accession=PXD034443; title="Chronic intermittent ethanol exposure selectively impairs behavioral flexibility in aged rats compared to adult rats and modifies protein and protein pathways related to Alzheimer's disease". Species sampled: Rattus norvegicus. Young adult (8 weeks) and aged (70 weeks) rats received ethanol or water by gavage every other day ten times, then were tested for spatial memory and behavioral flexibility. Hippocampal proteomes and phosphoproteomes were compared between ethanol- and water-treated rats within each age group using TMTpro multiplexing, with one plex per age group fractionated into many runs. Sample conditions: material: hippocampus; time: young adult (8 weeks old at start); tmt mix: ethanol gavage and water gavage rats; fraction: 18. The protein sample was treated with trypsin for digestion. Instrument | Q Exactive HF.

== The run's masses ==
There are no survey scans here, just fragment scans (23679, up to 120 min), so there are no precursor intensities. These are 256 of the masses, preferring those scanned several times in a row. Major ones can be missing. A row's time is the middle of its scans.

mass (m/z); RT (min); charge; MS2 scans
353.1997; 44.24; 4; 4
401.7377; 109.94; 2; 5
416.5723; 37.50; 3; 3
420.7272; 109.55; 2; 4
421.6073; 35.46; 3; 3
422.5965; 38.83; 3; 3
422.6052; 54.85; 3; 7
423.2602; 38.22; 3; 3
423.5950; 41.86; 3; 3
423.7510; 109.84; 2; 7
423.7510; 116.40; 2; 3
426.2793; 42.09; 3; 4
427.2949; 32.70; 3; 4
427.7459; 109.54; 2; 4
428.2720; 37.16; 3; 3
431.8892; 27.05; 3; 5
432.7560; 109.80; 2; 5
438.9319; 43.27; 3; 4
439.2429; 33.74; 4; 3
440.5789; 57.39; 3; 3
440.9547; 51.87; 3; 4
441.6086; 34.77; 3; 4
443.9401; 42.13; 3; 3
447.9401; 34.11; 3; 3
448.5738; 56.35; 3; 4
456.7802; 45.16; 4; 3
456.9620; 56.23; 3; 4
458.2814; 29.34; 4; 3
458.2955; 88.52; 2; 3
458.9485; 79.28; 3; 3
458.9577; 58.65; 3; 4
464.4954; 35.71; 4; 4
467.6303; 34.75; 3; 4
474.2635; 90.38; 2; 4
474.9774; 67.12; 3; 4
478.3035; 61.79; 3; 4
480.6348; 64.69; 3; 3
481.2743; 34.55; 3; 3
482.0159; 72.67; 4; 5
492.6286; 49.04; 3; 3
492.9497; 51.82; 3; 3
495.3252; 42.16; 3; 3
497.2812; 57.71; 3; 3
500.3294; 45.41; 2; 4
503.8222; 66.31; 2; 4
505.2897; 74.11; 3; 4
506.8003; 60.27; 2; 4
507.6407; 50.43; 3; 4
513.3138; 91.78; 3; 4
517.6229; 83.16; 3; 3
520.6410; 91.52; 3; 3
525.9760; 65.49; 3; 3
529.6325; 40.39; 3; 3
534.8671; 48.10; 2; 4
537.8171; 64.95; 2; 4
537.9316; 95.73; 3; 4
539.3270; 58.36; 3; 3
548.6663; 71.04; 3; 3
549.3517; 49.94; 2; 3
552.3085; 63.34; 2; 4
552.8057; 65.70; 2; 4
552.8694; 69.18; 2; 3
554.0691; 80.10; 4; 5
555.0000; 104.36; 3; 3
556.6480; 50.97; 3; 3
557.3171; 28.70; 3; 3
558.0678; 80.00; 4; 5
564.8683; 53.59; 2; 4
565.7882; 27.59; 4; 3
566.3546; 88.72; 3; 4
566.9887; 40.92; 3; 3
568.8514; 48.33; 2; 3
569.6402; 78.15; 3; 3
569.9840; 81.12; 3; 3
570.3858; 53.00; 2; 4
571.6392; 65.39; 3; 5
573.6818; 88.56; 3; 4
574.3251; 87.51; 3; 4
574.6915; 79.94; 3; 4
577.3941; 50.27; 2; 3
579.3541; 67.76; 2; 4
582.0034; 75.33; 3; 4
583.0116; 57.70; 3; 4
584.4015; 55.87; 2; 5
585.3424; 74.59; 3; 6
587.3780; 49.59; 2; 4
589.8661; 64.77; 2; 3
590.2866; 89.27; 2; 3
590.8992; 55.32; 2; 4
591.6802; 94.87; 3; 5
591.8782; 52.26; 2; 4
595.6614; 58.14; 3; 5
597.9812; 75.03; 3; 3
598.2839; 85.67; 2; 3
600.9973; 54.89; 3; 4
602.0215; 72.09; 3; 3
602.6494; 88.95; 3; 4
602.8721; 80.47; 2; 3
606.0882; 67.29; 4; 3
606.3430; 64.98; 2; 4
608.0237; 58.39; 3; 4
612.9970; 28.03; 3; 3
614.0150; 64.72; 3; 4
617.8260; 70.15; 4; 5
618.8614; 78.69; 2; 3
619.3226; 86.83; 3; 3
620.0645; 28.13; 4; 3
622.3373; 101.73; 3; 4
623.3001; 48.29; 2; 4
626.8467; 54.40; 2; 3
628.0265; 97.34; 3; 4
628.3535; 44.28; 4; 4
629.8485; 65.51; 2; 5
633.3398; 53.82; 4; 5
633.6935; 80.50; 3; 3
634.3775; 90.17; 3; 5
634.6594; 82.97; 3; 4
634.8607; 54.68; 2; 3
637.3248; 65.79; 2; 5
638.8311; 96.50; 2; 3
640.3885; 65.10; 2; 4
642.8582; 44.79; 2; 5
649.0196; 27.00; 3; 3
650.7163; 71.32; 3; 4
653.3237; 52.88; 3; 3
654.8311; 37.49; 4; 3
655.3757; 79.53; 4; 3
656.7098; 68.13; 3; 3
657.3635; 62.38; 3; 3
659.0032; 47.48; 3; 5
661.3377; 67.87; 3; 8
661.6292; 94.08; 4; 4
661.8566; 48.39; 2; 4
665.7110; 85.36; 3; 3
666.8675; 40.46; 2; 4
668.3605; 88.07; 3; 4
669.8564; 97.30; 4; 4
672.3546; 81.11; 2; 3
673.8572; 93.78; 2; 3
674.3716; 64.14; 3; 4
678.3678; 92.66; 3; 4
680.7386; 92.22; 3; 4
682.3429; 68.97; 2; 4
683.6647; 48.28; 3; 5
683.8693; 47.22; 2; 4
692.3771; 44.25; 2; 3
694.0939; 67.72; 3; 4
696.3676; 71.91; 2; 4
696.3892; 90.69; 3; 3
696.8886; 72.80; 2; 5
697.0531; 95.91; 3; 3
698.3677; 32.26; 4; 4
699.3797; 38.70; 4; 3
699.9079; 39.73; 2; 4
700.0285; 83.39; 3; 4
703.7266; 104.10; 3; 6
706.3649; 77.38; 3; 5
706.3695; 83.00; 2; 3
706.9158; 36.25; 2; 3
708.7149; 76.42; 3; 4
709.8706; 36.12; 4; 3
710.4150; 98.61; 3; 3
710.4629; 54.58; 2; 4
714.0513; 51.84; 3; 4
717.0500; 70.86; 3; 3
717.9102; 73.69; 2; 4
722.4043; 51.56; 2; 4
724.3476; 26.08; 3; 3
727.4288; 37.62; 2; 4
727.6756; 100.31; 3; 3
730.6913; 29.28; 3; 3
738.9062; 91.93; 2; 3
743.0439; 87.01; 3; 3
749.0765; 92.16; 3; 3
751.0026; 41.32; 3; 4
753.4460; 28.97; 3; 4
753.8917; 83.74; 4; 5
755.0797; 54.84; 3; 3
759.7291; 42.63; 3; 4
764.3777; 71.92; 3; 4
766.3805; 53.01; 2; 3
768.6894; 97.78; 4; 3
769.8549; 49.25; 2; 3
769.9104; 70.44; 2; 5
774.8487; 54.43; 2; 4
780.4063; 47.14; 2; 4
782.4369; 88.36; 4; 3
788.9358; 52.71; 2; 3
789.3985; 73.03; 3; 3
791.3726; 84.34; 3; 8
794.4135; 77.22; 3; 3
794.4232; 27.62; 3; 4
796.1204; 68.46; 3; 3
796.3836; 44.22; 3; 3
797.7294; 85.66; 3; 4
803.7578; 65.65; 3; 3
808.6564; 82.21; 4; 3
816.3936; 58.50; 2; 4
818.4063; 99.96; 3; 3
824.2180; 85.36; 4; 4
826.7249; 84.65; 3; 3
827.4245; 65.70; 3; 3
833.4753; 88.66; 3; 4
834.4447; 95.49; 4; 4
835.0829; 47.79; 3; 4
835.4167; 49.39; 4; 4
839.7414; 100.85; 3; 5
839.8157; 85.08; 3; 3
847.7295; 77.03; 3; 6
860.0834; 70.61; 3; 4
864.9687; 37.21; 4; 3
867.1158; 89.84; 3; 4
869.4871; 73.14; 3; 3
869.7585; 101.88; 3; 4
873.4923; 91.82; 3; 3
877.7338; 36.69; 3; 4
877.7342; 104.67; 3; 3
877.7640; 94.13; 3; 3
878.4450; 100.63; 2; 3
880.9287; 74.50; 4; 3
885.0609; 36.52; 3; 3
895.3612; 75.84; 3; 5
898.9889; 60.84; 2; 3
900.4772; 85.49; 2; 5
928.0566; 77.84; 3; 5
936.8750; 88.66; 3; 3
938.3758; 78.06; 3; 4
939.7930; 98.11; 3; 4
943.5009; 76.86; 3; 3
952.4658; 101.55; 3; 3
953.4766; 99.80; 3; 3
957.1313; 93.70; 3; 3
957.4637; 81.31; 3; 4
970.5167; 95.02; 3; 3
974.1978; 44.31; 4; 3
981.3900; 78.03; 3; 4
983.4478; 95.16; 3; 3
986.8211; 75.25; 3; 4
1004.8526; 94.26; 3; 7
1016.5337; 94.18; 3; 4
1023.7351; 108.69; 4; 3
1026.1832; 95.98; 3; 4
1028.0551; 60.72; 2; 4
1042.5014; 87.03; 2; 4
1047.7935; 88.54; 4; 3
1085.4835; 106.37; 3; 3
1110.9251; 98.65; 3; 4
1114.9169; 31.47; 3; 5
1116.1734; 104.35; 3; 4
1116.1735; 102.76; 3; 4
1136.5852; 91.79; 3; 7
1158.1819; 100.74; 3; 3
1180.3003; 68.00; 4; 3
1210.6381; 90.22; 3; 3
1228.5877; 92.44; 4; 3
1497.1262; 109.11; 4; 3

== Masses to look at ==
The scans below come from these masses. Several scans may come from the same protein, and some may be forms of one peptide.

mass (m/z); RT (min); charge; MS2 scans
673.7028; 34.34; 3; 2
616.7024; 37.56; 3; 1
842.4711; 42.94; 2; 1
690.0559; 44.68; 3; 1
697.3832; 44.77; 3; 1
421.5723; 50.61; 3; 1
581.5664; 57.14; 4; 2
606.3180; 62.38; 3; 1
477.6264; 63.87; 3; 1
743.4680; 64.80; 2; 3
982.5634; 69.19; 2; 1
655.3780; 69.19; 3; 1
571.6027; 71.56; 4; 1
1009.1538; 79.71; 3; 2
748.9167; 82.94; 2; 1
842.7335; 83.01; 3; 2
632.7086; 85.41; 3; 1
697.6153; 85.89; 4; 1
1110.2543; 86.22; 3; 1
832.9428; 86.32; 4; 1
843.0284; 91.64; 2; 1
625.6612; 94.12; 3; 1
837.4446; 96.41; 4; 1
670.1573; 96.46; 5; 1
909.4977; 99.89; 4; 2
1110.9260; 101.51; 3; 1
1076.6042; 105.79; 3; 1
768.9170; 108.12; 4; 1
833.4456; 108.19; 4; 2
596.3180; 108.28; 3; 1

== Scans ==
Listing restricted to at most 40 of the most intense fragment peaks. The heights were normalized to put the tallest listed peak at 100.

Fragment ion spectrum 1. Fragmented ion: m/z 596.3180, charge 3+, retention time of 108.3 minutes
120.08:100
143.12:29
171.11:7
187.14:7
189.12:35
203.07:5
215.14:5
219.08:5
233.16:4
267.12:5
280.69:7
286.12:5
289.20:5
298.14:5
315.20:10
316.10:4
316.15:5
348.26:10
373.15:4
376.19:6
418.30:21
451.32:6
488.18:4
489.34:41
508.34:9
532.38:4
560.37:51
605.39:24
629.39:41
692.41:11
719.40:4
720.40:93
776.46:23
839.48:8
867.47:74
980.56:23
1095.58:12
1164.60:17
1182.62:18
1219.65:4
Fragment matches:
  189.12 y2 +GL
  418.30 b1 +[+304.2071]-L
  489.34 b2 +A
  560.37 b3 +A
  720.40 b4 +C[+57.0215]
  867.47 b5 +F
  980.56 b6 +L
  1095.58 b7 +D
  1182.62 b8 +S
  171.11 y2-H2O
  1164.60 b8-H2O
  532.38 a3
  692.41 a4
  839.48 a5
  187.14 internal TL-CO
  203.07 internal DS
  215.14 internal TL
  219.08 internal SM
  298.14 internal LDS-H2O
  316.15 internal LDS
  376.19 internal FLD
  120.08 Imm-F
What it could be: {"[+304.2071]-LAAC[+57.0215]FLDSMATLGL": "99%"}
Source protein: Glycogen phosphorylase, brain form (Pygb, P53534) (or a close relative)

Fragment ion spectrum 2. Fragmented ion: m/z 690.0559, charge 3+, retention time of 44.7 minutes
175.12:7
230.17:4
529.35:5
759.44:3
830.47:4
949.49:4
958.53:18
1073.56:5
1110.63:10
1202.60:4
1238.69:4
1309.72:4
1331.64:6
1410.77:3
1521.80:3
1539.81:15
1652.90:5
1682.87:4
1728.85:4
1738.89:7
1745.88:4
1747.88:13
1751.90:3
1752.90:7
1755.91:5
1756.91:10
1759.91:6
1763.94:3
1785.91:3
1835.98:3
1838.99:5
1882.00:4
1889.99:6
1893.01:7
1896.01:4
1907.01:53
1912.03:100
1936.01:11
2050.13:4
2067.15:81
Fragment matches:
  175.12 y1 +R
  529.35 y4 +ILQ
  759.44 y6 +TE
  830.47 y7 +A
  958.53 y8 +Q
  1073.56 y9 +D
  1202.60 y10 +E
  1331.64 y11 +E
  1110.63 b4
  1238.69 b5 +Q
  1309.72 b6 +A
  1410.77 b7 +T
  1539.81 b8 +E
  1652.90 b9 +I
  1521.80 b8-H2O
What it could be: {"[+304.2071]-K[+304.2071]EEDQATEILQR": "99%"}
Source protein: Solute carrier family 2, facilitated glucose transporter member 3 (Slc2a3, Q07647)

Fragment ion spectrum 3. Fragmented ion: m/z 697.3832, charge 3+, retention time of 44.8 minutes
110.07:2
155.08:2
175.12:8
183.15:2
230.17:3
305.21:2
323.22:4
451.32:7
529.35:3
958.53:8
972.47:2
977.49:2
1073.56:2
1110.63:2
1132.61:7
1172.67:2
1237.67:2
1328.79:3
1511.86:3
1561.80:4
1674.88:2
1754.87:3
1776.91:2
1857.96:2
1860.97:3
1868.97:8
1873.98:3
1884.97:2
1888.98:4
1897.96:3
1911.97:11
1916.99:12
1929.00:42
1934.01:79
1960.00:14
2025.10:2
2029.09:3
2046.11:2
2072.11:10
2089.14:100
Fragment matches:
  175.12 y1 +R
  529.35 y4 +ILQ
  958.53 y8
  1073.56 y9 +D
  1132.61 b4
  1561.80 b8
  1674.88 b9 +I
  305.21 whole tag
What it could be: {"[+304.2071]-K[+304.2071]EEDQATEILQR, carrying a sodium ion in place of a proton (+21.982 Da) at an undetermined site": "40%"}
Source protein: Solute carrier family 2, facilitated glucose transporter member 3 (Slc2a3, Q07647), if the peptide is right

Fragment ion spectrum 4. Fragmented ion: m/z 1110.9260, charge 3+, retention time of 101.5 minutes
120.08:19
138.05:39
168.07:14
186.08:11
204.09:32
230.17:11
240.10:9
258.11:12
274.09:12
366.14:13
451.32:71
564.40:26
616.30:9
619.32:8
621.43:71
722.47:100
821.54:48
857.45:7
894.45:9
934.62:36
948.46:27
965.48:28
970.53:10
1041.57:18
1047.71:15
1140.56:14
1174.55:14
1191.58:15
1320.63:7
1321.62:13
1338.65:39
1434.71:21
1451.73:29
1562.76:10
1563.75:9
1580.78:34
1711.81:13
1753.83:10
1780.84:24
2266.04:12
Fragment matches:
  451.32 y1 +K[+304.2071]
  564.40 y2 +I
  621.43 y3 +G
  722.47 y4 +T
  821.54 y5 +V
  934.62 y6 +L
  1047.71 y7 +I
  894.45 b8
  965.48 b9 +A
  1191.58 b11 +PE
  1338.65 b12 +F
  1451.73 b13 +I
  1580.78 b14 +E
  1711.81 b15 +M
  948.46 b9-NH3
  1174.55 b11-NH3
  1320.63 b12-H2O
  1321.62 b12-NH3
  1434.71 b13-NH3
  1562.76 b14-H2O
  1563.75 b14-NH3
  1780.84 b16-H2O
  2266.04 b20-H2O
  240.10 internal EQ-H2O
  258.11 internal EQ
  616.30 internal PEFIE
  619.32 internal PIHAEA
  120.08 Imm-F
What it could be: {"QFAPIHAEAPEFIEMSVEQEILVTGIK[+304.2071]": "99%"}
Source protein: ATP synthase F(1) complex catalytic subunit beta, mitochondrial (Atp5f1b, P10719)

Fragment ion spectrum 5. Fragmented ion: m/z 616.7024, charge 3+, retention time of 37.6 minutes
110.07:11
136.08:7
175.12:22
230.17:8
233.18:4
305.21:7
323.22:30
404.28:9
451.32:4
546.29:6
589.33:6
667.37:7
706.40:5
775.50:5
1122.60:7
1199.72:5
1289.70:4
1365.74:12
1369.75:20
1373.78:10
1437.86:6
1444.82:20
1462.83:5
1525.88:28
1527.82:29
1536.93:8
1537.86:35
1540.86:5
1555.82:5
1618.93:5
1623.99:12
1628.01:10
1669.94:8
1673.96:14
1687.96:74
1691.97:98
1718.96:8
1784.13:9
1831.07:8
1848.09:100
Fragment matches: none
What it could be: no peptide assigned

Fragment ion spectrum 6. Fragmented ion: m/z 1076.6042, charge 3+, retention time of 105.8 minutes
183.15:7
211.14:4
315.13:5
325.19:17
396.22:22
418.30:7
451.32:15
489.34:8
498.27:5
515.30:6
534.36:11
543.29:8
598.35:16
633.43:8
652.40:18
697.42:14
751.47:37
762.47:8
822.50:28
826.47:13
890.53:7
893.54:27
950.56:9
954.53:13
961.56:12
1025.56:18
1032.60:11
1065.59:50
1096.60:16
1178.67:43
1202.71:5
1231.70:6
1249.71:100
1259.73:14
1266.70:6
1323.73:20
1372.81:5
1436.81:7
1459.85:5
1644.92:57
Fragment matches:
  451.32 y1 +K[+304.2071]
  598.35 y2 +M[+15.9949]
  697.42 y3 +V
  826.47 y4 +E
  954.53 y5 +Q
  1025.56 y6 +A
  1096.60 y7 +A
  1266.70 y9 +GL
  1323.73 y10 +G
  1436.81 y11 +I
  418.30 b1 +[+304.2071]-L
  489.34 b2 +A
  652.40 b3 +Y
  751.47 b4 +V
  822.50 b5 +A
  893.54 b6 +A
  950.56 b7 +G
  1065.59 b8 +D
  1178.67 b9 +L
  1249.71 b10 +A
  1459.85 b12 +PI
  1644.92 b14 +NA
  534.36 y2-CH4SO
  633.43 y3-CH4SO
  762.47 y4-CH4SO
  890.53 y5-CH4SO
  961.56 y6-CH4SO
  1032.60 y7-CH4SO
  1202.71 y9-CH4SO
  1259.73 y10-CH4SO
  1372.81 y11-CH4SO
  1231.70 b10-H2O
  183.15 internal PI-CO
  211.14 internal PI
  315.13 internal AAGD
  325.19 internal PIN
  396.22 internal APIN
  543.29 internal PINAF
What it could be: {"[+304.2071]-LAYVAAGDLAPINAFIGGLAAQEVM[+15.9949]K[+304.2071]": "99%"}
Source protein: Ubiquitin-like modifier-activating enzyme 1 (Uba1, Q5U300)

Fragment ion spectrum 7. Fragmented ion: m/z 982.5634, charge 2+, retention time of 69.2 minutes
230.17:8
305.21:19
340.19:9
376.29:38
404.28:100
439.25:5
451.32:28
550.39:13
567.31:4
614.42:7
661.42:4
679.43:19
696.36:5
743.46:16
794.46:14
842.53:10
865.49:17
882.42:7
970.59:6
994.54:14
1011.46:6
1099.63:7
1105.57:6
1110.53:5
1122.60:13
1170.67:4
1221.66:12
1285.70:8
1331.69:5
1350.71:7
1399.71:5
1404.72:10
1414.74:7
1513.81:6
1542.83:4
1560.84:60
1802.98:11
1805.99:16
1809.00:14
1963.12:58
Fragment matches:
  451.32 y1 +K[+304.2071]
  550.39 y2 +V
  679.43 y3 +E
  794.46 y4 +D
  865.49 y5 +A
  994.54 y6 +E
  1122.60 y7 +Q
  1221.66 y8 +V
  1350.71 y9 +E
  1560.84 y11 +PL
  404.28 b1 +[+304.2071]-V
  614.42 b3 +PL
  743.46 b4 +E
  842.53 b5 +V
  970.59 b6 +Q
  1099.63 b7 +E
  1170.67 b8 +A
  1285.70 b9 +D
  1414.74 b10 +E
  1513.81 b11 +V
  661.42 y3-H2O
  1105.57 y7-NH3
  1542.83 y11-H2O
  376.29 a1
  340.19 internal PLE
  439.25 internal PLEV
  567.31 internal PLEVQ
  696.36 internal PLEVQE
  305.21 whole tag
What it could be: {"[+304.2071]-VPLEVQEADEVK[+304.2071]": "99%"}
Source protein: Valine--tRNA ligase (Vars1, Q04462)

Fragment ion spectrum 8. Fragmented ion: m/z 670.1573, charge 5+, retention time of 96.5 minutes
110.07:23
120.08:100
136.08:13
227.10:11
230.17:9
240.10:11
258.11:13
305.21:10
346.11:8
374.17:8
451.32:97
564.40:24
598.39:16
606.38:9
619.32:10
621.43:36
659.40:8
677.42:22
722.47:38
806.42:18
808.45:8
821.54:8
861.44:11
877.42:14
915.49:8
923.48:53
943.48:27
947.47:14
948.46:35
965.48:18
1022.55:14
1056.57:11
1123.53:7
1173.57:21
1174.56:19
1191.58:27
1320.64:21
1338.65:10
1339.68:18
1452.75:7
Compared with scan 4, this peptide measures about 15.99 Da heavier. The peaks in common include that scan's b9, b11, b12, y1, y2, y3, y4 and y5.
Fragment matches:
  451.32 y1 +K[+304.2071]
  564.40 y2 +I
  621.43 y3 +G
  722.47 y4 +T
  821.54 y5 +V
  965.48 b9
  1191.58 b11 +PE
  1338.65 b12 +F
  877.42 b8-NH3
  947.47 b9-H2O
  948.46 b9-NH3
  1173.57 b11-H2O
  1174.56 b11-NH3
  1320.64 b12-H2O
  227.10 internal PE
  240.10 internal EQ-H2O
  258.11 internal EQ
  374.17 internal PEF
  619.32 internal PIHAEA
  110.07 Imm-H
  120.08 Imm-F
  305.21 whole tag
What it could be: {"QFAPIHAEAPEFIEM[+15.9949]SVEQEILVTGIK[+304.2071]": "90%"}
Source protein: ATP synthase F(1) complex catalytic subunit beta, mitochondrial (Atp5f1b, P10719)

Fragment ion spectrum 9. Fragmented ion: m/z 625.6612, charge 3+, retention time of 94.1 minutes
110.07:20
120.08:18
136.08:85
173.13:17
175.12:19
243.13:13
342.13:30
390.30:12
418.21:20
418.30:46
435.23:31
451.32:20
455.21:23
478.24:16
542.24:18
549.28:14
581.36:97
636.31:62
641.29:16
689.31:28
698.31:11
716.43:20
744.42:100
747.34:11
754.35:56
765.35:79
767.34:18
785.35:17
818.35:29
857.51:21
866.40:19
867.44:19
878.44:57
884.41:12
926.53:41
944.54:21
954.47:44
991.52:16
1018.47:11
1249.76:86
Fragment matches:
  175.12 y1 +R
  542.24 y4 +YM[+15.9949]G
  689.31 y5 +F
  818.35 y6 +E
  1018.47 y8 +SL
  418.30 b1 +[+304.2071]-I
  581.36 b2 +Y
  744.42 b3 +Y
  857.51 b4 +L
  944.54 b5 +S
  478.24 y4-CH4SO
  754.35 y6-CH4SO
  867.44 y7-CH4SO
  954.47 y8-CH4SO
  926.53 b5-H2O
  390.30 a1
  716.43 a3
  243.13 internal LE
  120.08 Imm-F
  136.08 Imm-Y
What it could be: {"[+304.2071]-IYYLSLEFYM[+15.9949]GR": "99%"}
Source protein: Glycogen phosphorylase, brain form (Pygb, P53534)

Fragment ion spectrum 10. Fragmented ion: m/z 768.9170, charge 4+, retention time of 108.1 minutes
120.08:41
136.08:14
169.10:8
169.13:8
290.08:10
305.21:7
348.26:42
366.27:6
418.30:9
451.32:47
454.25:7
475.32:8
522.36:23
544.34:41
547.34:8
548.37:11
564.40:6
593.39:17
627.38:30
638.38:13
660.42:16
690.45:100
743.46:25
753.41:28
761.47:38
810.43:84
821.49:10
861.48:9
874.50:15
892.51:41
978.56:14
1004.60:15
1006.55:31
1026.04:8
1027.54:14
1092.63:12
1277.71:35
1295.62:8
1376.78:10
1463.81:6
Fragment matches:
  451.32 y1 +K[+304.2071]
  522.36 y2 +A
  593.39 y3 +A
  690.45 y4 +P
  821.49 y5 +M
  418.30 b1 +[+304.2071]-L
  547.34 b2 +E
  660.42 b3 +I
  761.47 b4 +T
  892.51 b5 +M
  1092.63 b7 +LS
  1277.71 b9 +QG
  1376.78 b10 +V
  1463.81 b11 +S
  743.46 b4-H2O
  874.50 b5-H2O
  169.10 internal PA
  120.08 Imm-F
  136.08 Imm-Y
  305.21 whole tag
What it could be: {"[+304.2071]-LEITMLSQGVSMLYSFFMPAAK[+304.2071]": "99%"}
Source protein: Ubiquitin-like modifier-activating enzyme 1 (Uba1, Q5U300)

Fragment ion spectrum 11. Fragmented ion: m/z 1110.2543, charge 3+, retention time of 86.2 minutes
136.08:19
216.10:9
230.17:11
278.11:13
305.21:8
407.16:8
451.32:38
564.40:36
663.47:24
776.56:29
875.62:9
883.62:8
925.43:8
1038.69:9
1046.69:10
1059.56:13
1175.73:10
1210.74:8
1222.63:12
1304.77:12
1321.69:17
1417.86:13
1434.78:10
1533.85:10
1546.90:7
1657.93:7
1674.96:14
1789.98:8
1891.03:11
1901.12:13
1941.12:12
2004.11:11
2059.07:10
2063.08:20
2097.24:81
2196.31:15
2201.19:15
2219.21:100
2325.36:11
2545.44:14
Fragment matches:
  451.32 y1 +K[+304.2071]
  564.40 y2 +L
  663.47 y3 +V
  776.56 y4 +L
  875.62 y5 +V
  1038.69 y6 +Y
  1210.74 y8 +GD
  1901.12 y11 +K[+304.2071]EE
  2097.24 y13 +PV
  2196.31 y14 +V
  2325.36 y15 +E
  2545.44 y17 +GY
  278.11 b2 +YN
  407.16 b3 +E
  136.08 Imm-Y
  305.21 whole tag
What it could be: {"YNEETFGYEVPVK[+304.2071]EEGDYVLVLK[+304.2071]": "99%"}
Source protein: Malectin (Mlec, Q5FVQ4)

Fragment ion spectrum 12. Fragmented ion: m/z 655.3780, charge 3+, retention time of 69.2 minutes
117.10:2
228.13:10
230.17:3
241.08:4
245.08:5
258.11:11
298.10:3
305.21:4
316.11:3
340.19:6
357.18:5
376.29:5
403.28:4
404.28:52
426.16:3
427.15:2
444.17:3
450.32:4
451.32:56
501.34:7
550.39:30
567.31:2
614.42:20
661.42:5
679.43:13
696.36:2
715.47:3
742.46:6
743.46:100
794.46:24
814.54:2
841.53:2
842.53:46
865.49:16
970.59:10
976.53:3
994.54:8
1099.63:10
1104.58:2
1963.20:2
The same neutral mass as scan 7, in a different charge state and at about the same time. Shared peaks include scan 7's b6, b7, y1, y2, y3, y4, y5 and y6.
Fragment matches:
  451.32 y1 +K[+304.2071]
  550.39 y2 +V
  679.43 y3 +E
  794.46 y4 +D
  865.49 y5 +A
  994.54 y6 +E
  404.28 b1 +[+304.2071]-V
  501.34 b2 +P
  614.42 b3 +L
  743.46 b4 +E
  842.53 b5 +V
  970.59 b6 +Q
  1099.63 b7 +E
  661.42 y3-H2O
  976.53 y6-H2O
  1104.58 y7-H2O
  376.29 a1
  715.47 a4
  814.54 a5
  228.13 internal VQ
  245.08 internal DE
  258.11 internal QE
  298.10 internal EAD-H2O
  316.11 internal EAD
  340.19 internal PLE
  357.18 internal EVQ
  444.17 internal QEAD
  567.31 internal PLEVQ
  696.36 internal PLEVQE
  305.21 whole tag
What it could be: {"[+304.2071]-VPLEVQEADEVK[+304.2071]": "99%"}
Source protein: Valine--tRNA ligase (Vars1, Q04462)

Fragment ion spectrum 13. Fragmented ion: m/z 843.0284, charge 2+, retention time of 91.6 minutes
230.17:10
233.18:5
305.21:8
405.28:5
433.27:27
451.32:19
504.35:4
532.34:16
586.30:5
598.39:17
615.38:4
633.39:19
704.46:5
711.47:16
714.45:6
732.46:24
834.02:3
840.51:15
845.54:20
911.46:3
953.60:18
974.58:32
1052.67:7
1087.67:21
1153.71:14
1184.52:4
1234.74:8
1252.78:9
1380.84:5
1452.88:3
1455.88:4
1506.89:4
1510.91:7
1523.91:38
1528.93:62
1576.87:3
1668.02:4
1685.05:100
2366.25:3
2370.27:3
Fragment matches:
  451.32 y1 +K[+304.2071]
  598.39 y2 +F
  711.47 y3 +L
  840.51 y4 +E
  953.60 y5 +L
  1052.67 y6 +V
  1153.71 y7 +T
  1252.78 y8 +V
  433.27 b1 +[+304.2071]-Q
  532.34 b2 +V
  633.39 b3 +T
  732.46 b4 +V
  845.54 b5 +L
  974.58 b6 +E
  1087.67 b7 +L
  1234.74 b8 +F
  615.38 b3-H2O
  714.45 b4-H2O
  405.28 a1
  504.35 a2
  704.46 a4
  834.02 precursor-H2O^2+
  1685.05 precursor
  305.21 whole tag
What it could be: {"[+304.2071]-QVTVLELFK[+304.2071]": "99%"}
Source protein: Solute carrier family 2, facilitated glucose transporter member 3 (Slc2a3, Q07647)

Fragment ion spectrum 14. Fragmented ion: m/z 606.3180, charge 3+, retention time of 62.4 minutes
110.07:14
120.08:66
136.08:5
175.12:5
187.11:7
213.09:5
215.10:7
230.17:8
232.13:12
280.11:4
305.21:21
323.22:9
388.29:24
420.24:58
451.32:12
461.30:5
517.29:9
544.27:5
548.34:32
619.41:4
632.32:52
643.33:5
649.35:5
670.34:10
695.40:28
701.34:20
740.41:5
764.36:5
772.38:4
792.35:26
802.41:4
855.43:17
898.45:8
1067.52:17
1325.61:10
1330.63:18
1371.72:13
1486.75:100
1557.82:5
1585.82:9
Fragment matches:
  232.13 y2 +VN
  420.24 b1 +[+304.2071]-D
  517.29 b2 +P
  632.32 b3 +D
  792.35 b4 +C[+57.0215]
  1371.72 b6 +FK[+304.2071]
  1486.75 b7 +D
  1585.82 b8 +V
  215.10 y2-NH3
  764.36 a4
  1557.82 a8
  213.09 internal PD
  548.34 internal K[+304.2071]D
  695.40 internal FK[+304.2071]D
  740.41 internal C[+57.0215]FK[+304.2071]
  855.43 internal DC[+57.0215]FK[+304.2071]
  1067.52 internal PDC[+57.0215]FK[+304.2071]D
  120.08 Imm-F
  305.21 whole tag
What it could be: {"[+304.2071]-DPDC[+57.0215]FK[+304.2071]DVVN": "99%"}
Source protein: Glycogen phosphorylase, brain form (Pygb, P53534)

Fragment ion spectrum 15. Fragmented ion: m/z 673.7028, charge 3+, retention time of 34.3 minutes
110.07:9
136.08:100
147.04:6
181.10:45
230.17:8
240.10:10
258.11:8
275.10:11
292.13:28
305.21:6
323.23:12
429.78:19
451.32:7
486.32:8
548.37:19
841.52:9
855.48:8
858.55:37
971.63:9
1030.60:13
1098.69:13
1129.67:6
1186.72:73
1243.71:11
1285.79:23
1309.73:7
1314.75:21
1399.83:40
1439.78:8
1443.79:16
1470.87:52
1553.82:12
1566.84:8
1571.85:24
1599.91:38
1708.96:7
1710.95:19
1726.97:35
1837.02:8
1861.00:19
Fragment matches:
  451.32 y1 +K[+304.2071]
  548.37 y2 +P
  858.55 y5 +PGR
  429.78 y5^2+
  971.63 y6 +L
  486.32 y6^2+
  1186.72 y8 +SQ
  1285.79 y9 +V
  1399.83 y10 +N
  1470.87 y11 +A
  1599.91 y12 +E
  292.13 b2 +YQ
  841.52 y5-NH3
  1710.95 y13-NH3
  855.48 y13-H2O^2+
  275.10 b2-NH3
  240.10 internal QE-H2O
  258.11 internal QE
  136.08 Imm-Y
  305.21 whole tag
What it could be: {"YQQEANVSQLPGRPK[+304.2071]": "99%"}
Source protein: Protein TANC2 (Tanc2, F1LTE0)

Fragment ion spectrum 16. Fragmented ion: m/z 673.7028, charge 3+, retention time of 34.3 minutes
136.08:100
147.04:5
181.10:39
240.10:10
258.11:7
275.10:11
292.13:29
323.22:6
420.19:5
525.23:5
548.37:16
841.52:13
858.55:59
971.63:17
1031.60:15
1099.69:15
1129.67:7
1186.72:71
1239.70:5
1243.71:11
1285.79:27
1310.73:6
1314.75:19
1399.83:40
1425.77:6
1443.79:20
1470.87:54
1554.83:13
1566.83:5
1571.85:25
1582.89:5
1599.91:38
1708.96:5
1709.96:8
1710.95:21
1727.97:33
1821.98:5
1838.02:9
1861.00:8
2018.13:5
The same precursor as scan 15 and at about the same time. Shared peaks include scan 15's y2, y5, y6, y8, y9, y10, y11 and y12.
Fragment matches:
  548.37 y2 +PK[+304.2071]
  858.55 y5 +PGR
  971.63 y6 +L
  1099.69 y7 +Q
  1186.72 y8 +S
  1285.79 y9 +V
  1399.83 y10 +N
  1470.87 y11 +A
  1599.91 y12 +E
  1727.97 y13 +Q
  292.13 b2 +YQ
  420.19 b3 +Q
  841.52 y5-NH3
  1582.89 y12-NH3
  1709.96 y13-H2O
  1710.95 y13-NH3
  1838.02 y14-H2O
  275.10 b2-NH3
  240.10 internal QE-H2O
  258.11 internal QE
  136.08 Imm-Y
What it could be: {"YQQEANVSQLPGRPK[+304.2071]": "99%"}
Source protein: Protein TANC2 (Tanc2, F1LTE0)

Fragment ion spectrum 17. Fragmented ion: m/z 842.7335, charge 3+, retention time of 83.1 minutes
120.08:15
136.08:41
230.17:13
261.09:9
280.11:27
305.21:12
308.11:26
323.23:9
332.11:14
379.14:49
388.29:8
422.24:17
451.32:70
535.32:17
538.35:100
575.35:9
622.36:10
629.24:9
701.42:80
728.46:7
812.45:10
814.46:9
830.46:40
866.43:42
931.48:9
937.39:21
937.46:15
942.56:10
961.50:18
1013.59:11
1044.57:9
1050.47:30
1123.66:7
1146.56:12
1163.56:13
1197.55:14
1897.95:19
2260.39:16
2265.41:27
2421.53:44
Fragment matches:
  451.32 y1 +K[+304.2071]
  538.35 y2 +S
  701.42 y3 +Y
  830.46 y4 +E
  961.50 y5 +M
  1897.95 y15
  308.11 b2 +C[+57.0215]F
  379.14 b3 +A
  629.24 b5 +YS
  937.39 b9
  1050.47 b10 +L
  1163.56 b11 +L
  812.45 y4-H2O
  280.11 a2
  261.09 internal ME
  332.11 internal SED
  422.24 internal PPGGL
  535.32 internal PPGGLL
  120.08 Imm-F
  136.08 Imm-Y
  305.21 whole tag
What it could be: {"C[+57.0215]FAYSPPGGLLSEDAMEYSK[+304.2071]": "99%"}
Source protein: Diacylglycerol lipase-alpha (Dagla, Q5YLM1)

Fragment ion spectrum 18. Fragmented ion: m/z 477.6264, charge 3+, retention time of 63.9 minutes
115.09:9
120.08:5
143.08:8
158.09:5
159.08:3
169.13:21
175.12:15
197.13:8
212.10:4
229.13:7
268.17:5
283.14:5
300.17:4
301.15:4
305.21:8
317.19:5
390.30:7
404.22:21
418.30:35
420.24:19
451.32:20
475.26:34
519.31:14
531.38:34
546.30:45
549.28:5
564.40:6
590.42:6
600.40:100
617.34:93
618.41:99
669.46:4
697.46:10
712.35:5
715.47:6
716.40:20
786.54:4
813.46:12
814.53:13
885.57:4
Fragment matches:
  175.12 y1 +R
  317.19 y3 +AA
  404.22 y4 +S
  475.26 y5 +A
  546.30 y6 +A
  617.34 y7 +A
  716.40 y8 +V
  813.46 y9 +P
  418.30 b1 +[+304.2071]-L
  531.38 b2 +L
  618.41 b3 +S
  715.47 b4 +P
  814.53 b5 +V
  885.57 b6 +A
  158.09 y1-NH3
  229.13 y2-NH3
  300.17 y3-NH3
  600.40 b3-H2O
  697.46 b4-H2O
  390.30 a1
  590.42 a3
  786.54 a5
  115.09 internal AA-CO
  143.08 internal AA
  159.08 internal AS
  169.13 internal PV-CO
  197.13 internal PV
  268.17 internal PVA
  301.15 internal AAAS
  305.21 whole tag
What it could be: {"[+304.2071]-LLSPVAAASAAR": "99%"}
Source protein: Diacylglycerol lipase-alpha (Dagla, Q5YLM1)

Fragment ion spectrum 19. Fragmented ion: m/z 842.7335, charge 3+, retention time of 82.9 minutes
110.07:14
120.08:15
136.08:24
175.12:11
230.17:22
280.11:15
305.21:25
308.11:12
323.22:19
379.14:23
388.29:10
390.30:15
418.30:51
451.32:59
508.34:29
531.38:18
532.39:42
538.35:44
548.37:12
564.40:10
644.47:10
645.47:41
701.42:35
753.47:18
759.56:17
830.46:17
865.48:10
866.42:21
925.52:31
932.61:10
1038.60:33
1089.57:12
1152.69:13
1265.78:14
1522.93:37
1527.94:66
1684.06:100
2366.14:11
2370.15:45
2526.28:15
The same precursor as scan 17 and at about the same time. Shared peaks include scan 17's b2, b3, y1, y2, y3 and y4.
Fragment matches:
  451.32 y1 +K[+304.2071]
  538.35 y2 +S
  701.42 y3 +Y
  830.46 y4 +E
  2366.14 y19
  308.11 b2 +C[+57.0215]F
  379.14 b3 +A
  280.11 a2
  120.08 Imm-F
  136.08 Imm-Y
  305.21 whole tag
What it could be: {"C[+57.0215]FAYSPPGGLLSEDAMEYSK[+304.2071]": "90%"}
Source protein: Diacylglycerol lipase-alpha (Dagla, Q5YLM1)

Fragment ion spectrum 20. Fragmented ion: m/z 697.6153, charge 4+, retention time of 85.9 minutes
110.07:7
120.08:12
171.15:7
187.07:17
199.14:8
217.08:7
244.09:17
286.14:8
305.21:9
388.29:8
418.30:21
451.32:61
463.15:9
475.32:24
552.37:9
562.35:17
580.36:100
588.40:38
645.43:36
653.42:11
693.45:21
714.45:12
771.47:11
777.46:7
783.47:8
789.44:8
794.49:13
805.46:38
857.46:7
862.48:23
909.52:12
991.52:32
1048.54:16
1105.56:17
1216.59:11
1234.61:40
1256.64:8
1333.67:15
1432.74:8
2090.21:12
Fragment matches:
  451.32 y1 +K[+304.2071]
  580.36 y2 +E
  693.45 y3 +I
  794.49 y4 +T
  909.52 y5 +D
  1256.64 y8 +TDM
  418.30 b1 +[+304.2071]-I
  475.32 b2 +G
  588.40 b3 +L
  645.43 b4 +G
  805.46 b5 +C[+57.0215]
  862.48 b6 +G
  991.52 b7 +E
  1048.54 b8 +G
  1105.56 b9 +G
  1234.61 b10 +E
  1333.67 b11 +V
  1432.74 b12 +V
  562.35 y2-H2O
  777.46 y4-NH3
  1216.59 b10-H2O
  171.15 internal VV-CO
  187.07 internal GE
  199.14 internal VV
  217.08 internal TD
  244.09 internal GEG
  286.14 internal GEV
  463.15 internal TDMD
  305.21 whole tag
What it could be: {"[+304.2071]-IGLGC[+57.0215]GEGGEVVVTDMDTIEK[+304.2071]": "99%"}
Source protein: Ubiquitin-like modifier-activating enzyme 1 (Uba1, Q5U300)

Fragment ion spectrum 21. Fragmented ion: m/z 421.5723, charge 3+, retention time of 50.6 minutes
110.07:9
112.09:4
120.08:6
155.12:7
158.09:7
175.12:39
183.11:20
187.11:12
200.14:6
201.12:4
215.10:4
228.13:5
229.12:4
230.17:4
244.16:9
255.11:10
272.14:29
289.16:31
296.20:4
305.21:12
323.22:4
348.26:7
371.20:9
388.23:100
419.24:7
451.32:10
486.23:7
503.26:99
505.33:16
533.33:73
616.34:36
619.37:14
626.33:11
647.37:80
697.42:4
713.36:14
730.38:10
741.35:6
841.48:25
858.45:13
Fragment matches:
  175.12 y1 +R
  289.16 y2 +N
  388.23 y3 +V
  503.26 y4 +D
  616.34 y5 +L
  730.38 y6 +N
  533.33 b2 +[+304.2071]-DI
  647.37 b3 +N
  158.09 y1-NH3
  272.14 y2-NH3
  371.20 y3-NH3
  486.23 y4-NH3
  713.36 y6-NH3
  858.45 b5-NH3
  505.33 a2
  619.37 a3
  187.11 internal DV-CO
  200.14 internal IN-CO
  201.12 internal LD-CO
  215.10 internal DV
  228.13 internal IN
  229.12 internal LD
  112.09 Imm-R-NH3
  305.21 whole tag
What it could be: {"[+304.2071]-DINLDVNR": "75%", "[+304.2071]-IDNLDVNR": "25%"}
Source protein: Valine--tRNA ligase (Vars1, Q04462), if the peptide is right

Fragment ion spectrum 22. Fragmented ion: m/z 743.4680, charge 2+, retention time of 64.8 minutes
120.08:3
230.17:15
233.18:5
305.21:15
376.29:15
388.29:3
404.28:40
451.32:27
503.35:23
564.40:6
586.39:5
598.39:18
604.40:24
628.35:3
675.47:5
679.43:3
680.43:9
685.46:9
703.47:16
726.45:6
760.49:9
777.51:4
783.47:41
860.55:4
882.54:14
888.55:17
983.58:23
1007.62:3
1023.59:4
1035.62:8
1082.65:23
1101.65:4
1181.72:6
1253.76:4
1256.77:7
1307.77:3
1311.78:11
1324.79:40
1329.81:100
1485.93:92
Fragment matches:
  451.32 y1 +K[+304.2071]
  598.39 y2 +F
  726.45 y3 +Q
  783.47 y4 +G
  882.54 y5 +V
  983.58 y6 +T
  1082.65 y7 +V
  404.28 b1 +[+304.2071]-V
  503.35 b2 +V
  604.40 b3 +T
  703.47 b4 +V
  760.49 b5 +G
  888.55 b6 +Q
  1035.62 b7 +F
  586.39 b3-H2O
  685.46 b4-H2O
  376.29 a1
  675.47 a4
  860.55 a6
  1007.62 a7
  1485.93 precursor
  120.08 Imm-F
  305.21 whole tag
What it could be: {"[+304.2071]-VVTVGQFK[+304.2071]": "99%"}
Source protein: Vacuolar protein sorting-associated protein 29 (Vps29, B2RZ78)

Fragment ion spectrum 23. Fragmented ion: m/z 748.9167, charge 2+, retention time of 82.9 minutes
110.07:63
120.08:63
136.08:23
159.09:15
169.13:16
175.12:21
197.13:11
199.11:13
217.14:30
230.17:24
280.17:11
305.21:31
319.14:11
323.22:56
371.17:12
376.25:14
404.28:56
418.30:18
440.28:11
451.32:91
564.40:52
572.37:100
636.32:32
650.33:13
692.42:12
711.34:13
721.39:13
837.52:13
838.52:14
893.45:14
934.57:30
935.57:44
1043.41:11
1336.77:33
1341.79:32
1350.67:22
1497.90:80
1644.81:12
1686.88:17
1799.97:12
Fragment matches:
  451.32 y1 +K[+304.2071]
  564.40 y2 +L
  837.52 y4 +SW
  934.57 y5 +P
  217.14 a2
  319.14 internal GNF
  371.17 internal PSW
  120.08 Imm-F
  159.09 Imm-W
  305.21 whole tag
  838.52 y4 iso1
What it could be: {"MIGNFPSWLK[+304.2071]": "80%"}
Source protein: Protein TANC2 (Tanc2, F1LTE0), if the peptide is right

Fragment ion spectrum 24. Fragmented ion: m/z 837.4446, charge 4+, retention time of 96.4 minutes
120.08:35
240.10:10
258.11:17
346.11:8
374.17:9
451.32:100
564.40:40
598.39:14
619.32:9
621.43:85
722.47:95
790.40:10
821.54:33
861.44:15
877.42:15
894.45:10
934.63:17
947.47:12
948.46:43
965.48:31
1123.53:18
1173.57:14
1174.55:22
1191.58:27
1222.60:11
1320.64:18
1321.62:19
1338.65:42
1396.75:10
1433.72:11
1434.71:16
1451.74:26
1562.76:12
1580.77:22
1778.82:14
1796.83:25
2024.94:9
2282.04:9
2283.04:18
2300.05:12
The same neutral mass as scan 8, at another charge and at about the same time. Shared peaks include scan 8's b9, b11, b12, y1, y2, y3, y4 and y5.
Fragment matches:
  451.32 y1 +K[+304.2071]
  564.40 y2 +I
  621.43 y3 +G
  722.47 y4 +T
  821.54 y5 +V
  934.63 y6 +L
  894.45 b8
  965.48 b9 +A
  1191.58 b11 +PE
  1338.65 b12 +F
  1451.74 b13 +I
  1580.77 b14 +E
  2300.05 b20
  877.42 b8-NH3
  947.47 b9-H2O
  948.46 b9-NH3
  1173.57 b11-H2O
  1174.55 b11-NH3
  1320.64 b12-H2O
  1321.62 b12-NH3
  1433.72 b13-H2O
  1434.71 b13-NH3
  1562.76 b14-H2O
  1796.83 b16-H2O
  2024.94 b18-H2O
  2282.04 b20-H2O
  2283.04 b20-NH3
  240.10 internal EQ-H2O
  258.11 internal EQ
  374.17 internal PEF
  619.32 internal PIHAEA
  120.08 Imm-F
What it could be: {"QFAPIHAEAPEFIEM[+15.9949]SVEQEILVTGIK[+304.2071]": "99%"}
Source protein: ATP synthase F(1) complex catalytic subunit beta, mitochondrial (Atp5f1b, P10719)

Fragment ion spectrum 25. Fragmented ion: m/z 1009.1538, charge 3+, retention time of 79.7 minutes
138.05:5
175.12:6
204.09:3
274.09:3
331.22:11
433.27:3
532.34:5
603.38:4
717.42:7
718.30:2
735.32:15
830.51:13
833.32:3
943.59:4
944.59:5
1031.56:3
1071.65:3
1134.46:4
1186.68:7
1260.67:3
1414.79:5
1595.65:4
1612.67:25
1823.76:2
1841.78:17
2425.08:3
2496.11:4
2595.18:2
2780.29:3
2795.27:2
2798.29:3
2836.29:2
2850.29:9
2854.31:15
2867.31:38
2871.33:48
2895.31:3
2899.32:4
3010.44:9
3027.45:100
Fragment matches:
  175.12 y1 +R
  331.22 y2 +R
  735.32 y5 +C[+57.0215]ED
  433.27 b2 +[+304.2071]-GA
  532.34 b3 +V
  603.38 b4 +A
  717.42 b6 +GG
  830.51 b7 +L
  943.59 b8 +I
  1071.65 b9 +Q
  1186.68 b10 +D
  1414.79 b12 +LD
  718.30 y5-NH3
  833.32 y6-NH3
  1134.46 y9-NH3
What it could be: {"[+304.2071]-GAVAGGLIQDLDNC[+57.0215]SVMAVDC[+57.0215]EDRR": "99%"}
Source protein: DCC-interacting protein 13-beta (Appl2, B4F779)

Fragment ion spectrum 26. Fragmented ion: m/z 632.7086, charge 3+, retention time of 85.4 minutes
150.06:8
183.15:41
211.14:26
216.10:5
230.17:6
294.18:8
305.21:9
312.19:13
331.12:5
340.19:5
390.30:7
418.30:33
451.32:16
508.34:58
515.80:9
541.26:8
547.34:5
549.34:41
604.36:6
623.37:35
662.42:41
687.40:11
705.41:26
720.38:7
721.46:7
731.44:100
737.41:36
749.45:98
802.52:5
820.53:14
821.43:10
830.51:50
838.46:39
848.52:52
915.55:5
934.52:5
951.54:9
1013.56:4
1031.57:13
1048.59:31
Fragment matches:
  451.32 y1 +K[+304.2071]
  508.34 y2 +G
  623.37 y3 +D
  312.19 y3^2+
  737.41 y4 +N
  838.46 y5 +T
  951.54 y6 +L
  1048.59 y7 +P
  418.30 b1 +[+304.2071]-L
  549.34 b2 +M
  662.42 b3 +L
  749.45 b4 +S
  848.52 b5 +V
  720.38 y4-NH3
  821.43 y5-NH3
  934.52 y6-NH3
  1031.57 y7-NH3
  515.80 y7-H2O^2+
  731.44 b4-H2O
  830.51 b5-H2O
  390.30 a1
  721.46 a4
  820.53 a5
  183.15 internal PL-CO
  211.14 internal PL
  216.10 internal TN
  331.12 internal TND
  541.26 internal PLTND
  305.21 whole tag
What it could be: {"[+304.2071]-LMLSVPLTNDGK[+304.2071]": "99%"}
Source protein: DCC-interacting protein 13-beta (Appl2, B4F779)

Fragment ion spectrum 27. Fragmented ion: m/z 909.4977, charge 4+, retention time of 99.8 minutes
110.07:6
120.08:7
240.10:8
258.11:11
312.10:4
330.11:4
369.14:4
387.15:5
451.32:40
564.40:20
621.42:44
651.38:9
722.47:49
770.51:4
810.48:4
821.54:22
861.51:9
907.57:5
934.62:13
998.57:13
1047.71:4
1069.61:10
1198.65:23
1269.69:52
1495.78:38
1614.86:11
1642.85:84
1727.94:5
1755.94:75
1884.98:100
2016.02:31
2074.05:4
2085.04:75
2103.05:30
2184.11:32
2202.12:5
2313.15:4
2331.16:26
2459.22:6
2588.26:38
Against scan 4, the neutral mass is about 304.21 Da heavier. The peaks in common include scan 4's y1, y2, y3, y4, y5, y6 and y7. Moved by the same mass: scan 4's b8 to 1198.65, b9 to 1269.69, b11 to 1495.78, b12 to 1642.85, b13 to 1755.94.
Fragment matches:
  451.32 y1 +K[+304.2071]
  564.40 y2 +I
  621.42 y3 +G
  722.47 y4 +T
  821.54 y5 +V
  934.62 y6 +L
  1047.71 y7 +I
  810.48 y12^2+
  651.38 b3 +[+304.2071]-QFA
  861.51 b5 +PI
  998.57 b6 +H
  1069.61 b7 +A
  1198.65 b8 +E
  1269.69 b9 +A
  1495.78 b11 +PE
  1642.85 b12 +F
  1755.94 b13 +I
  1884.98 b14 +E
  2016.02 b15 +M
  2103.05 b16 +S
  2202.12 b17 +V
  2331.16 b18 +E
  2459.22 b19 +Q
  2588.26 b20 +E
  2085.04 b16-H2O
  2184.11 b17-H2O
  2313.15 b18-H2O
  1614.86 a12
  1727.94 a13
  240.10 internal EQ-H2O
  258.11 internal EQ
  369.14 internal EQE-H2O
  387.15 internal EQE
  110.07 Imm-H
  120.08 Imm-F
What it could be: {"[+304.2071]-QFAPIHAEAPEFIEMSVEQEILVTGIK[+304.2071]": "98%"}
Source protein: ATP synthase F(1) complex catalytic subunit beta, mitochondrial (Atp5f1b, P10719)

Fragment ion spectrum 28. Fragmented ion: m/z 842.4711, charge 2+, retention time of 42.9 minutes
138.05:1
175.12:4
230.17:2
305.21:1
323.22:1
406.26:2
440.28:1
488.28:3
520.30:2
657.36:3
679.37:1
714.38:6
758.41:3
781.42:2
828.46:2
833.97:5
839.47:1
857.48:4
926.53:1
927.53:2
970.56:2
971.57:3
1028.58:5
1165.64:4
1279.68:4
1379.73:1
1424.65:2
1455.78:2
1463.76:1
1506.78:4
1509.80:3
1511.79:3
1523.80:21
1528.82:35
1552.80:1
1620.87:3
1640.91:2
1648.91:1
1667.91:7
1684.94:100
Fragment matches:
  175.12 y1 +R
  488.28 y4 +ALE
  714.38 y6 +PE
  926.53 y8 +VL
  406.26 b1 +[+304.2071]-T
  520.30 b2 +N
  657.36 b3 +H
  758.41 b4 +T
  857.48 b5 +V
  970.56 b6 +L
  839.47 b5-H2O
  305.21 whole tag
What it could be: {"[+304.2071]-TNHTVLPEALER": "99%"}
Source protein: Glycogen phosphorylase, brain form (Pygb, P53534) (or a close relative)

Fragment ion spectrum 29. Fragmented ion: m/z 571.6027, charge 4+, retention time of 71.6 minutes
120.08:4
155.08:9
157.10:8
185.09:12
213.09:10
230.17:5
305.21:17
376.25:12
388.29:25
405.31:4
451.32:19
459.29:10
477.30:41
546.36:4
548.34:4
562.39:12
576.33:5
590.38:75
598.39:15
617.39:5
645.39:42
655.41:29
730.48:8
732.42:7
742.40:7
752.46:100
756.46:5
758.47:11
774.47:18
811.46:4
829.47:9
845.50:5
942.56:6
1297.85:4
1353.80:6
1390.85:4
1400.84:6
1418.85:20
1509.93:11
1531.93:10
Fragment matches:
  451.32 y1 +K[+304.2071]
  598.39 y2 +F
  655.41 y3 +G
  752.46 y4 +P
  1297.85 y6 +K[+304.2071]L
  1509.93 y8 +PD
  376.25 b1 +[+304.2071]-A
  477.30 b2 +T
  590.38 b3 +L
  774.47 b5 +PS
  1418.85 b8 +PDK[+304.2071]
  1531.93 b9 +L
  459.29 b2-H2O
  756.46 b5-H2O
  1400.84 b8-H2O
  562.39 a3
  1390.85 a8
  155.08 internal PG
  157.10 internal PS-CO
  185.09 internal PS
  213.09 internal PD
  548.34 internal DK[+304.2071]
  645.39 internal PDK[+304.2071]
  732.42 internal SPDK[+304.2071]
  758.47 internal PDK[+304.2071]L
  829.47 internal PSPDK[+304.2071]
  942.56 internal PSPDK[+304.2071]L
  120.08 Imm-F
  305.21 whole tag
What it could be: {"[+304.2071]-ATLPSPDK[+304.2071]LPGFK[+304.2071]": "99%"}
Source protein: Ubiquitin-like modifier-activating enzyme 1 (Uba1, Q5U300)

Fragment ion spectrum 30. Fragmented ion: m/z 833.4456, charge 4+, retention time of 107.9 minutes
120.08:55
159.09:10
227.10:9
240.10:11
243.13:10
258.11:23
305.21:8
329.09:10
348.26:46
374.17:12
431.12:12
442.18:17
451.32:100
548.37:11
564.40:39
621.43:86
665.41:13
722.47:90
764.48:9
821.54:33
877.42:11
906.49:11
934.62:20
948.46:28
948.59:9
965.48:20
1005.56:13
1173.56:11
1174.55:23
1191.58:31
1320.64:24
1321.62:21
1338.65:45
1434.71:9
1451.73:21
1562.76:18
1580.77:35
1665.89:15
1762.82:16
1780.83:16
Same neutral mass as scan 4, at another charge, but 6 min later. Recurring here: that scan's b13, b14, y1, y2, y3, y4, y5 and y6.
Fragment matches:
  451.32 y1 +K[+304.2071]
  564.40 y2 +I
  621.43 y3 +G
  722.47 y4 +T
  821.54 y5 +V
  934.62 y6 +L
  965.48 b9
  1191.58 b11 +PE
  1338.65 b12 +F
  1451.73 b13 +I
  1580.77 b14 +E
  877.42 b8-NH3
  948.46 b9-NH3
  1173.56 b11-H2O
  1174.55 b11-NH3
  1320.64 b12-H2O
  1321.62 b12-NH3
  1434.71 b13-NH3
  1562.76 b14-H2O
  1780.83 b16-H2O
  1665.89 precursor^2+
  227.10 internal PE
  240.10 internal EQ-H2O
  243.13 internal IE
  258.11 internal EQ
  374.17 internal PEF
  120.08 Imm-F
  305.21 whole tag
What it could be: {"QFAPIHAEAPEFIEMSVEQEILVTGIK[+304.2071]": "90%"}
Source protein: ATP synthase F(1) complex catalytic subunit beta, mitochondrial (Atp5f1b, P10719)

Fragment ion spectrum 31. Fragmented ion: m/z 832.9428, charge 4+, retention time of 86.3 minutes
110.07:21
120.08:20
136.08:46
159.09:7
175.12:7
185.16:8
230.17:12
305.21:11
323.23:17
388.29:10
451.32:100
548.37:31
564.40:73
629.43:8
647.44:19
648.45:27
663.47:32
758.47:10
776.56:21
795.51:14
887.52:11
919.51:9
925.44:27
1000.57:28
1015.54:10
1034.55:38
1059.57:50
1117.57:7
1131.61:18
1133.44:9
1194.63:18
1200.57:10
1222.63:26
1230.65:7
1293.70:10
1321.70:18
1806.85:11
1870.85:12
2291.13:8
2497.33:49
The same neutral mass as scan 11, at another charge and at about the same time. Recurring here: that scan's y1, y2, y3 and y4.
Fragment matches:
  451.32 y1 +K[+304.2071]
  564.40 y2 +L
  663.47 y3 +V
  776.56 y4 +L
  1133.44 b9
  629.43 internal PVK[+304.2071]
  758.47 internal PVK[+304.2071]E
  887.52 internal PVK[+304.2071]EE
  120.08 Imm-F
  136.08 Imm-Y
  305.21 whole tag
What it could be: {"YNEETFGYEVPVK[+304.2071]EEGDYVLVLK[+304.2071]": "60%"}
Source protein: Malectin (Mlec, Q5FVQ4), if the peptide is right

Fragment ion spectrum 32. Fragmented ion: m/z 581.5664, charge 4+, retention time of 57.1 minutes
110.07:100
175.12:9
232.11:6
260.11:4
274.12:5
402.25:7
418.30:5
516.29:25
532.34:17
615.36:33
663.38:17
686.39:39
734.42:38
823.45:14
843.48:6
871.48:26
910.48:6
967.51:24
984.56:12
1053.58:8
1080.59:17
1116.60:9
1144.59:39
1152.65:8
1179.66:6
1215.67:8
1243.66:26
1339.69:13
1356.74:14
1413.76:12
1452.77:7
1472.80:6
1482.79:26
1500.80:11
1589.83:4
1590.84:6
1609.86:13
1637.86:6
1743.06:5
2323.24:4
Fragment matches:
  175.12 y1 +R
  402.25 y4 +GVA
  516.29 y5 +N
  615.36 y6 +V
  686.39 y7 +A
  823.45 y8 +H
  910.48 y9 +S
  967.51 y10 +G
  1080.59 y11 +I
  1179.66 y12 +V
  1339.69 y13 +C[+57.0215]
  1452.77 y14 +L
  1589.83 y15 +H
  418.30 b1 +[+304.2071]-I
  532.34 b2 +N
  663.38 b3 +M
  734.42 b4 +A
  871.48 b5 +H
  984.56 b6 +L
  1144.59 b7 +C[+57.0215]
  1243.66 b8 +V
  1356.74 b9 +I
  1413.76 b10 +G
  1500.80 b11 +S
  1637.86 b12 +H
  1482.79 b11-H2O
  843.48 a5
  1116.60 a7
  1215.67 a8
  1472.80 a11
  1609.86 a12
  2323.24 precursor
  232.11 internal C[+57.0215]V-CO
  260.11 internal C[+57.0215]V
  274.12 internal LC[+57.0215]
  110.07 Imm-H
  1590.84 y15 iso1
What it could be: {"[+304.2071]-INMAHLC[+57.0215]VIGSHAVNGVAR": "99%"}
Source protein: Glycogen phosphorylase, brain form (Pygb, P53534)

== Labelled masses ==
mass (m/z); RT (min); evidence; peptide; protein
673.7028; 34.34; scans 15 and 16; YQQEANVSQLPGRPK[+304.2071]; Tanc2
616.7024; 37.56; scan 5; unknown; -
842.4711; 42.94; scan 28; [+304.2071]-TNHTVLPEALER; Pygb (or a close relative)
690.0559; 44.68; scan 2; [+304.2071]-K[+304.2071]EEDQATEILQR; Slc2a3
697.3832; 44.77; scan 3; [+304.2071]-K[+304.2071]EEDQATEILQR + a sodium ion in place of a proton (+21.982 Da) (site open) (only a guess); Slc2a3, if the peptide is right
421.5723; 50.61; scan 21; [+304.2071]-DINLDVNR (uncertain); Vars1, if the peptide is right
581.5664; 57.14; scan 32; [+304.2071]-INMAHLC[+57.0215]VIGSHAVNGVAR; Pygb
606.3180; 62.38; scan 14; [+304.2071]-DPDC[+57.0215]FK[+304.2071]DVVN; Pygb
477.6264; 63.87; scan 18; [+304.2071]-LLSPVAAASAAR; Dagla
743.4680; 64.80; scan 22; [+304.2071]-VVTVGQFK[+304.2071]; Vps29
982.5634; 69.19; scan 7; [+304.2071]-VPLEVQEADEVK[+304.2071]; Vars1
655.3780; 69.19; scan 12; [+304.2071]-VPLEVQEADEVK[+304.2071]; Vars1
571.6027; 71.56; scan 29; [+304.2071]-ATLPSPDK[+304.2071]LPGFK[+304.2071]; Uba1
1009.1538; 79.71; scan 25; [+304.2071]-GAVAGGLIQDLDNC[+57.0215]SVMAVDC[+57.0215]EDRR; Appl2
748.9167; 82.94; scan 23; MIGNFPSWLK[+304.2071] (uncertain); Tanc2, if the peptide is right
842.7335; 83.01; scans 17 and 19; C[+57.0215]FAYSPPGGLLSEDAMEYSK[+304.2071]; Dagla
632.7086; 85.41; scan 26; [+304.2071]-LMLSVPLTNDGK[+304.2071]; Appl2
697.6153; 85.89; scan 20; [+304.2071]-IGLGC[+57.0215]GEGGEVVVTDMDTIEK[+304.2071]; Uba1
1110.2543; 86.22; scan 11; YNEETFGYEVPVK[+304.2071]EEGDYVLVLK[+304.2071]; Mlec
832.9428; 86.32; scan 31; YNEETFGYEVPVK[+304.2071]EEGDYVLVLK[+304.2071] (uncertain); Mlec, if the peptide is right
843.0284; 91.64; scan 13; [+304.2071]-QVTVLELFK[+304.2071]; Slc2a3
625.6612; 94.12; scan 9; [+304.2071]-IYYLSLEFYM[+15.9949]GR; Pygb
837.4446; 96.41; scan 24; QFAPIHAEAPEFIEM[+15.9949]SVEQEILVTGIK[+304.2071]; Atp5f1b
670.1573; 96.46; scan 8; QFAPIHAEAPEFIEM[+15.9949]SVEQEILVTGIK[+304.2071]; Atp5f1b
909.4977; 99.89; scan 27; [+304.2071]-QFAPIHAEAPEFIEMSVEQEILVTGIK[+304.2071]; Atp5f1b
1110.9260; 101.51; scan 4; QFAPIHAEAPEFIEMSVEQEILVTGIK[+304.2071]; Atp5f1b
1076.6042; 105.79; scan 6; [+304.2071]-LAYVAAGDLAPINAFIGGLAAQEVM[+15.9949]K[+304.2071]; Uba1
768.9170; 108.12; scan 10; [+304.2071]-LEITMLSQGVSMLYSFFMPAAK[+304.2071]; Uba1
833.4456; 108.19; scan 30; QFAPIHAEAPEFIEMSVEQEILVTGIK[+304.2071]; Atp5f1b
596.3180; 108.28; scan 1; [+304.2071]-LAAC[+57.0215]FLDSMATLGL; Pygb (or a close relative)

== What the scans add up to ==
- Scans 1, 9, 14, 28 and 32: 5 peptides of Glycogen phosphorylase, brain form (Pygb, P53534). These scans cover residues 83-94, 140-153, 376-387, 440-458 and 755-764 of its 838 residues. 2 of the peptides could also come from a close relative.
- Scans 2 and 13: 2 peptides of Solute carrier family 2, facilitated glucose transporter member 3 (Slc2a3, Q07647). These scans cover residues 217-228 and 254-262 of its 493 residues. Scan 3 may belong here too.
- Scans 6, 10, 20 and 29: 4 peptides of Ubiquitin-like modifier-activating enzyme 1 (Uba1, Q5U300). These scans cover residues 386-411, 490-510, 831-843 and 985-1006 of its 1058 residues.
- Scans 17, 18 and 19: 2 peptides of Diacylglycerol lipase-alpha (Dagla, Q5YLM1). These scans cover residues 494-513 and 742-753 of its 1044 residues.
- Scans 25 and 26: 2 peptides of DCC-interacting protein 13-beta (Appl2, B4F779). These scans cover residues 315-339 and 626-637 of its 662 residues.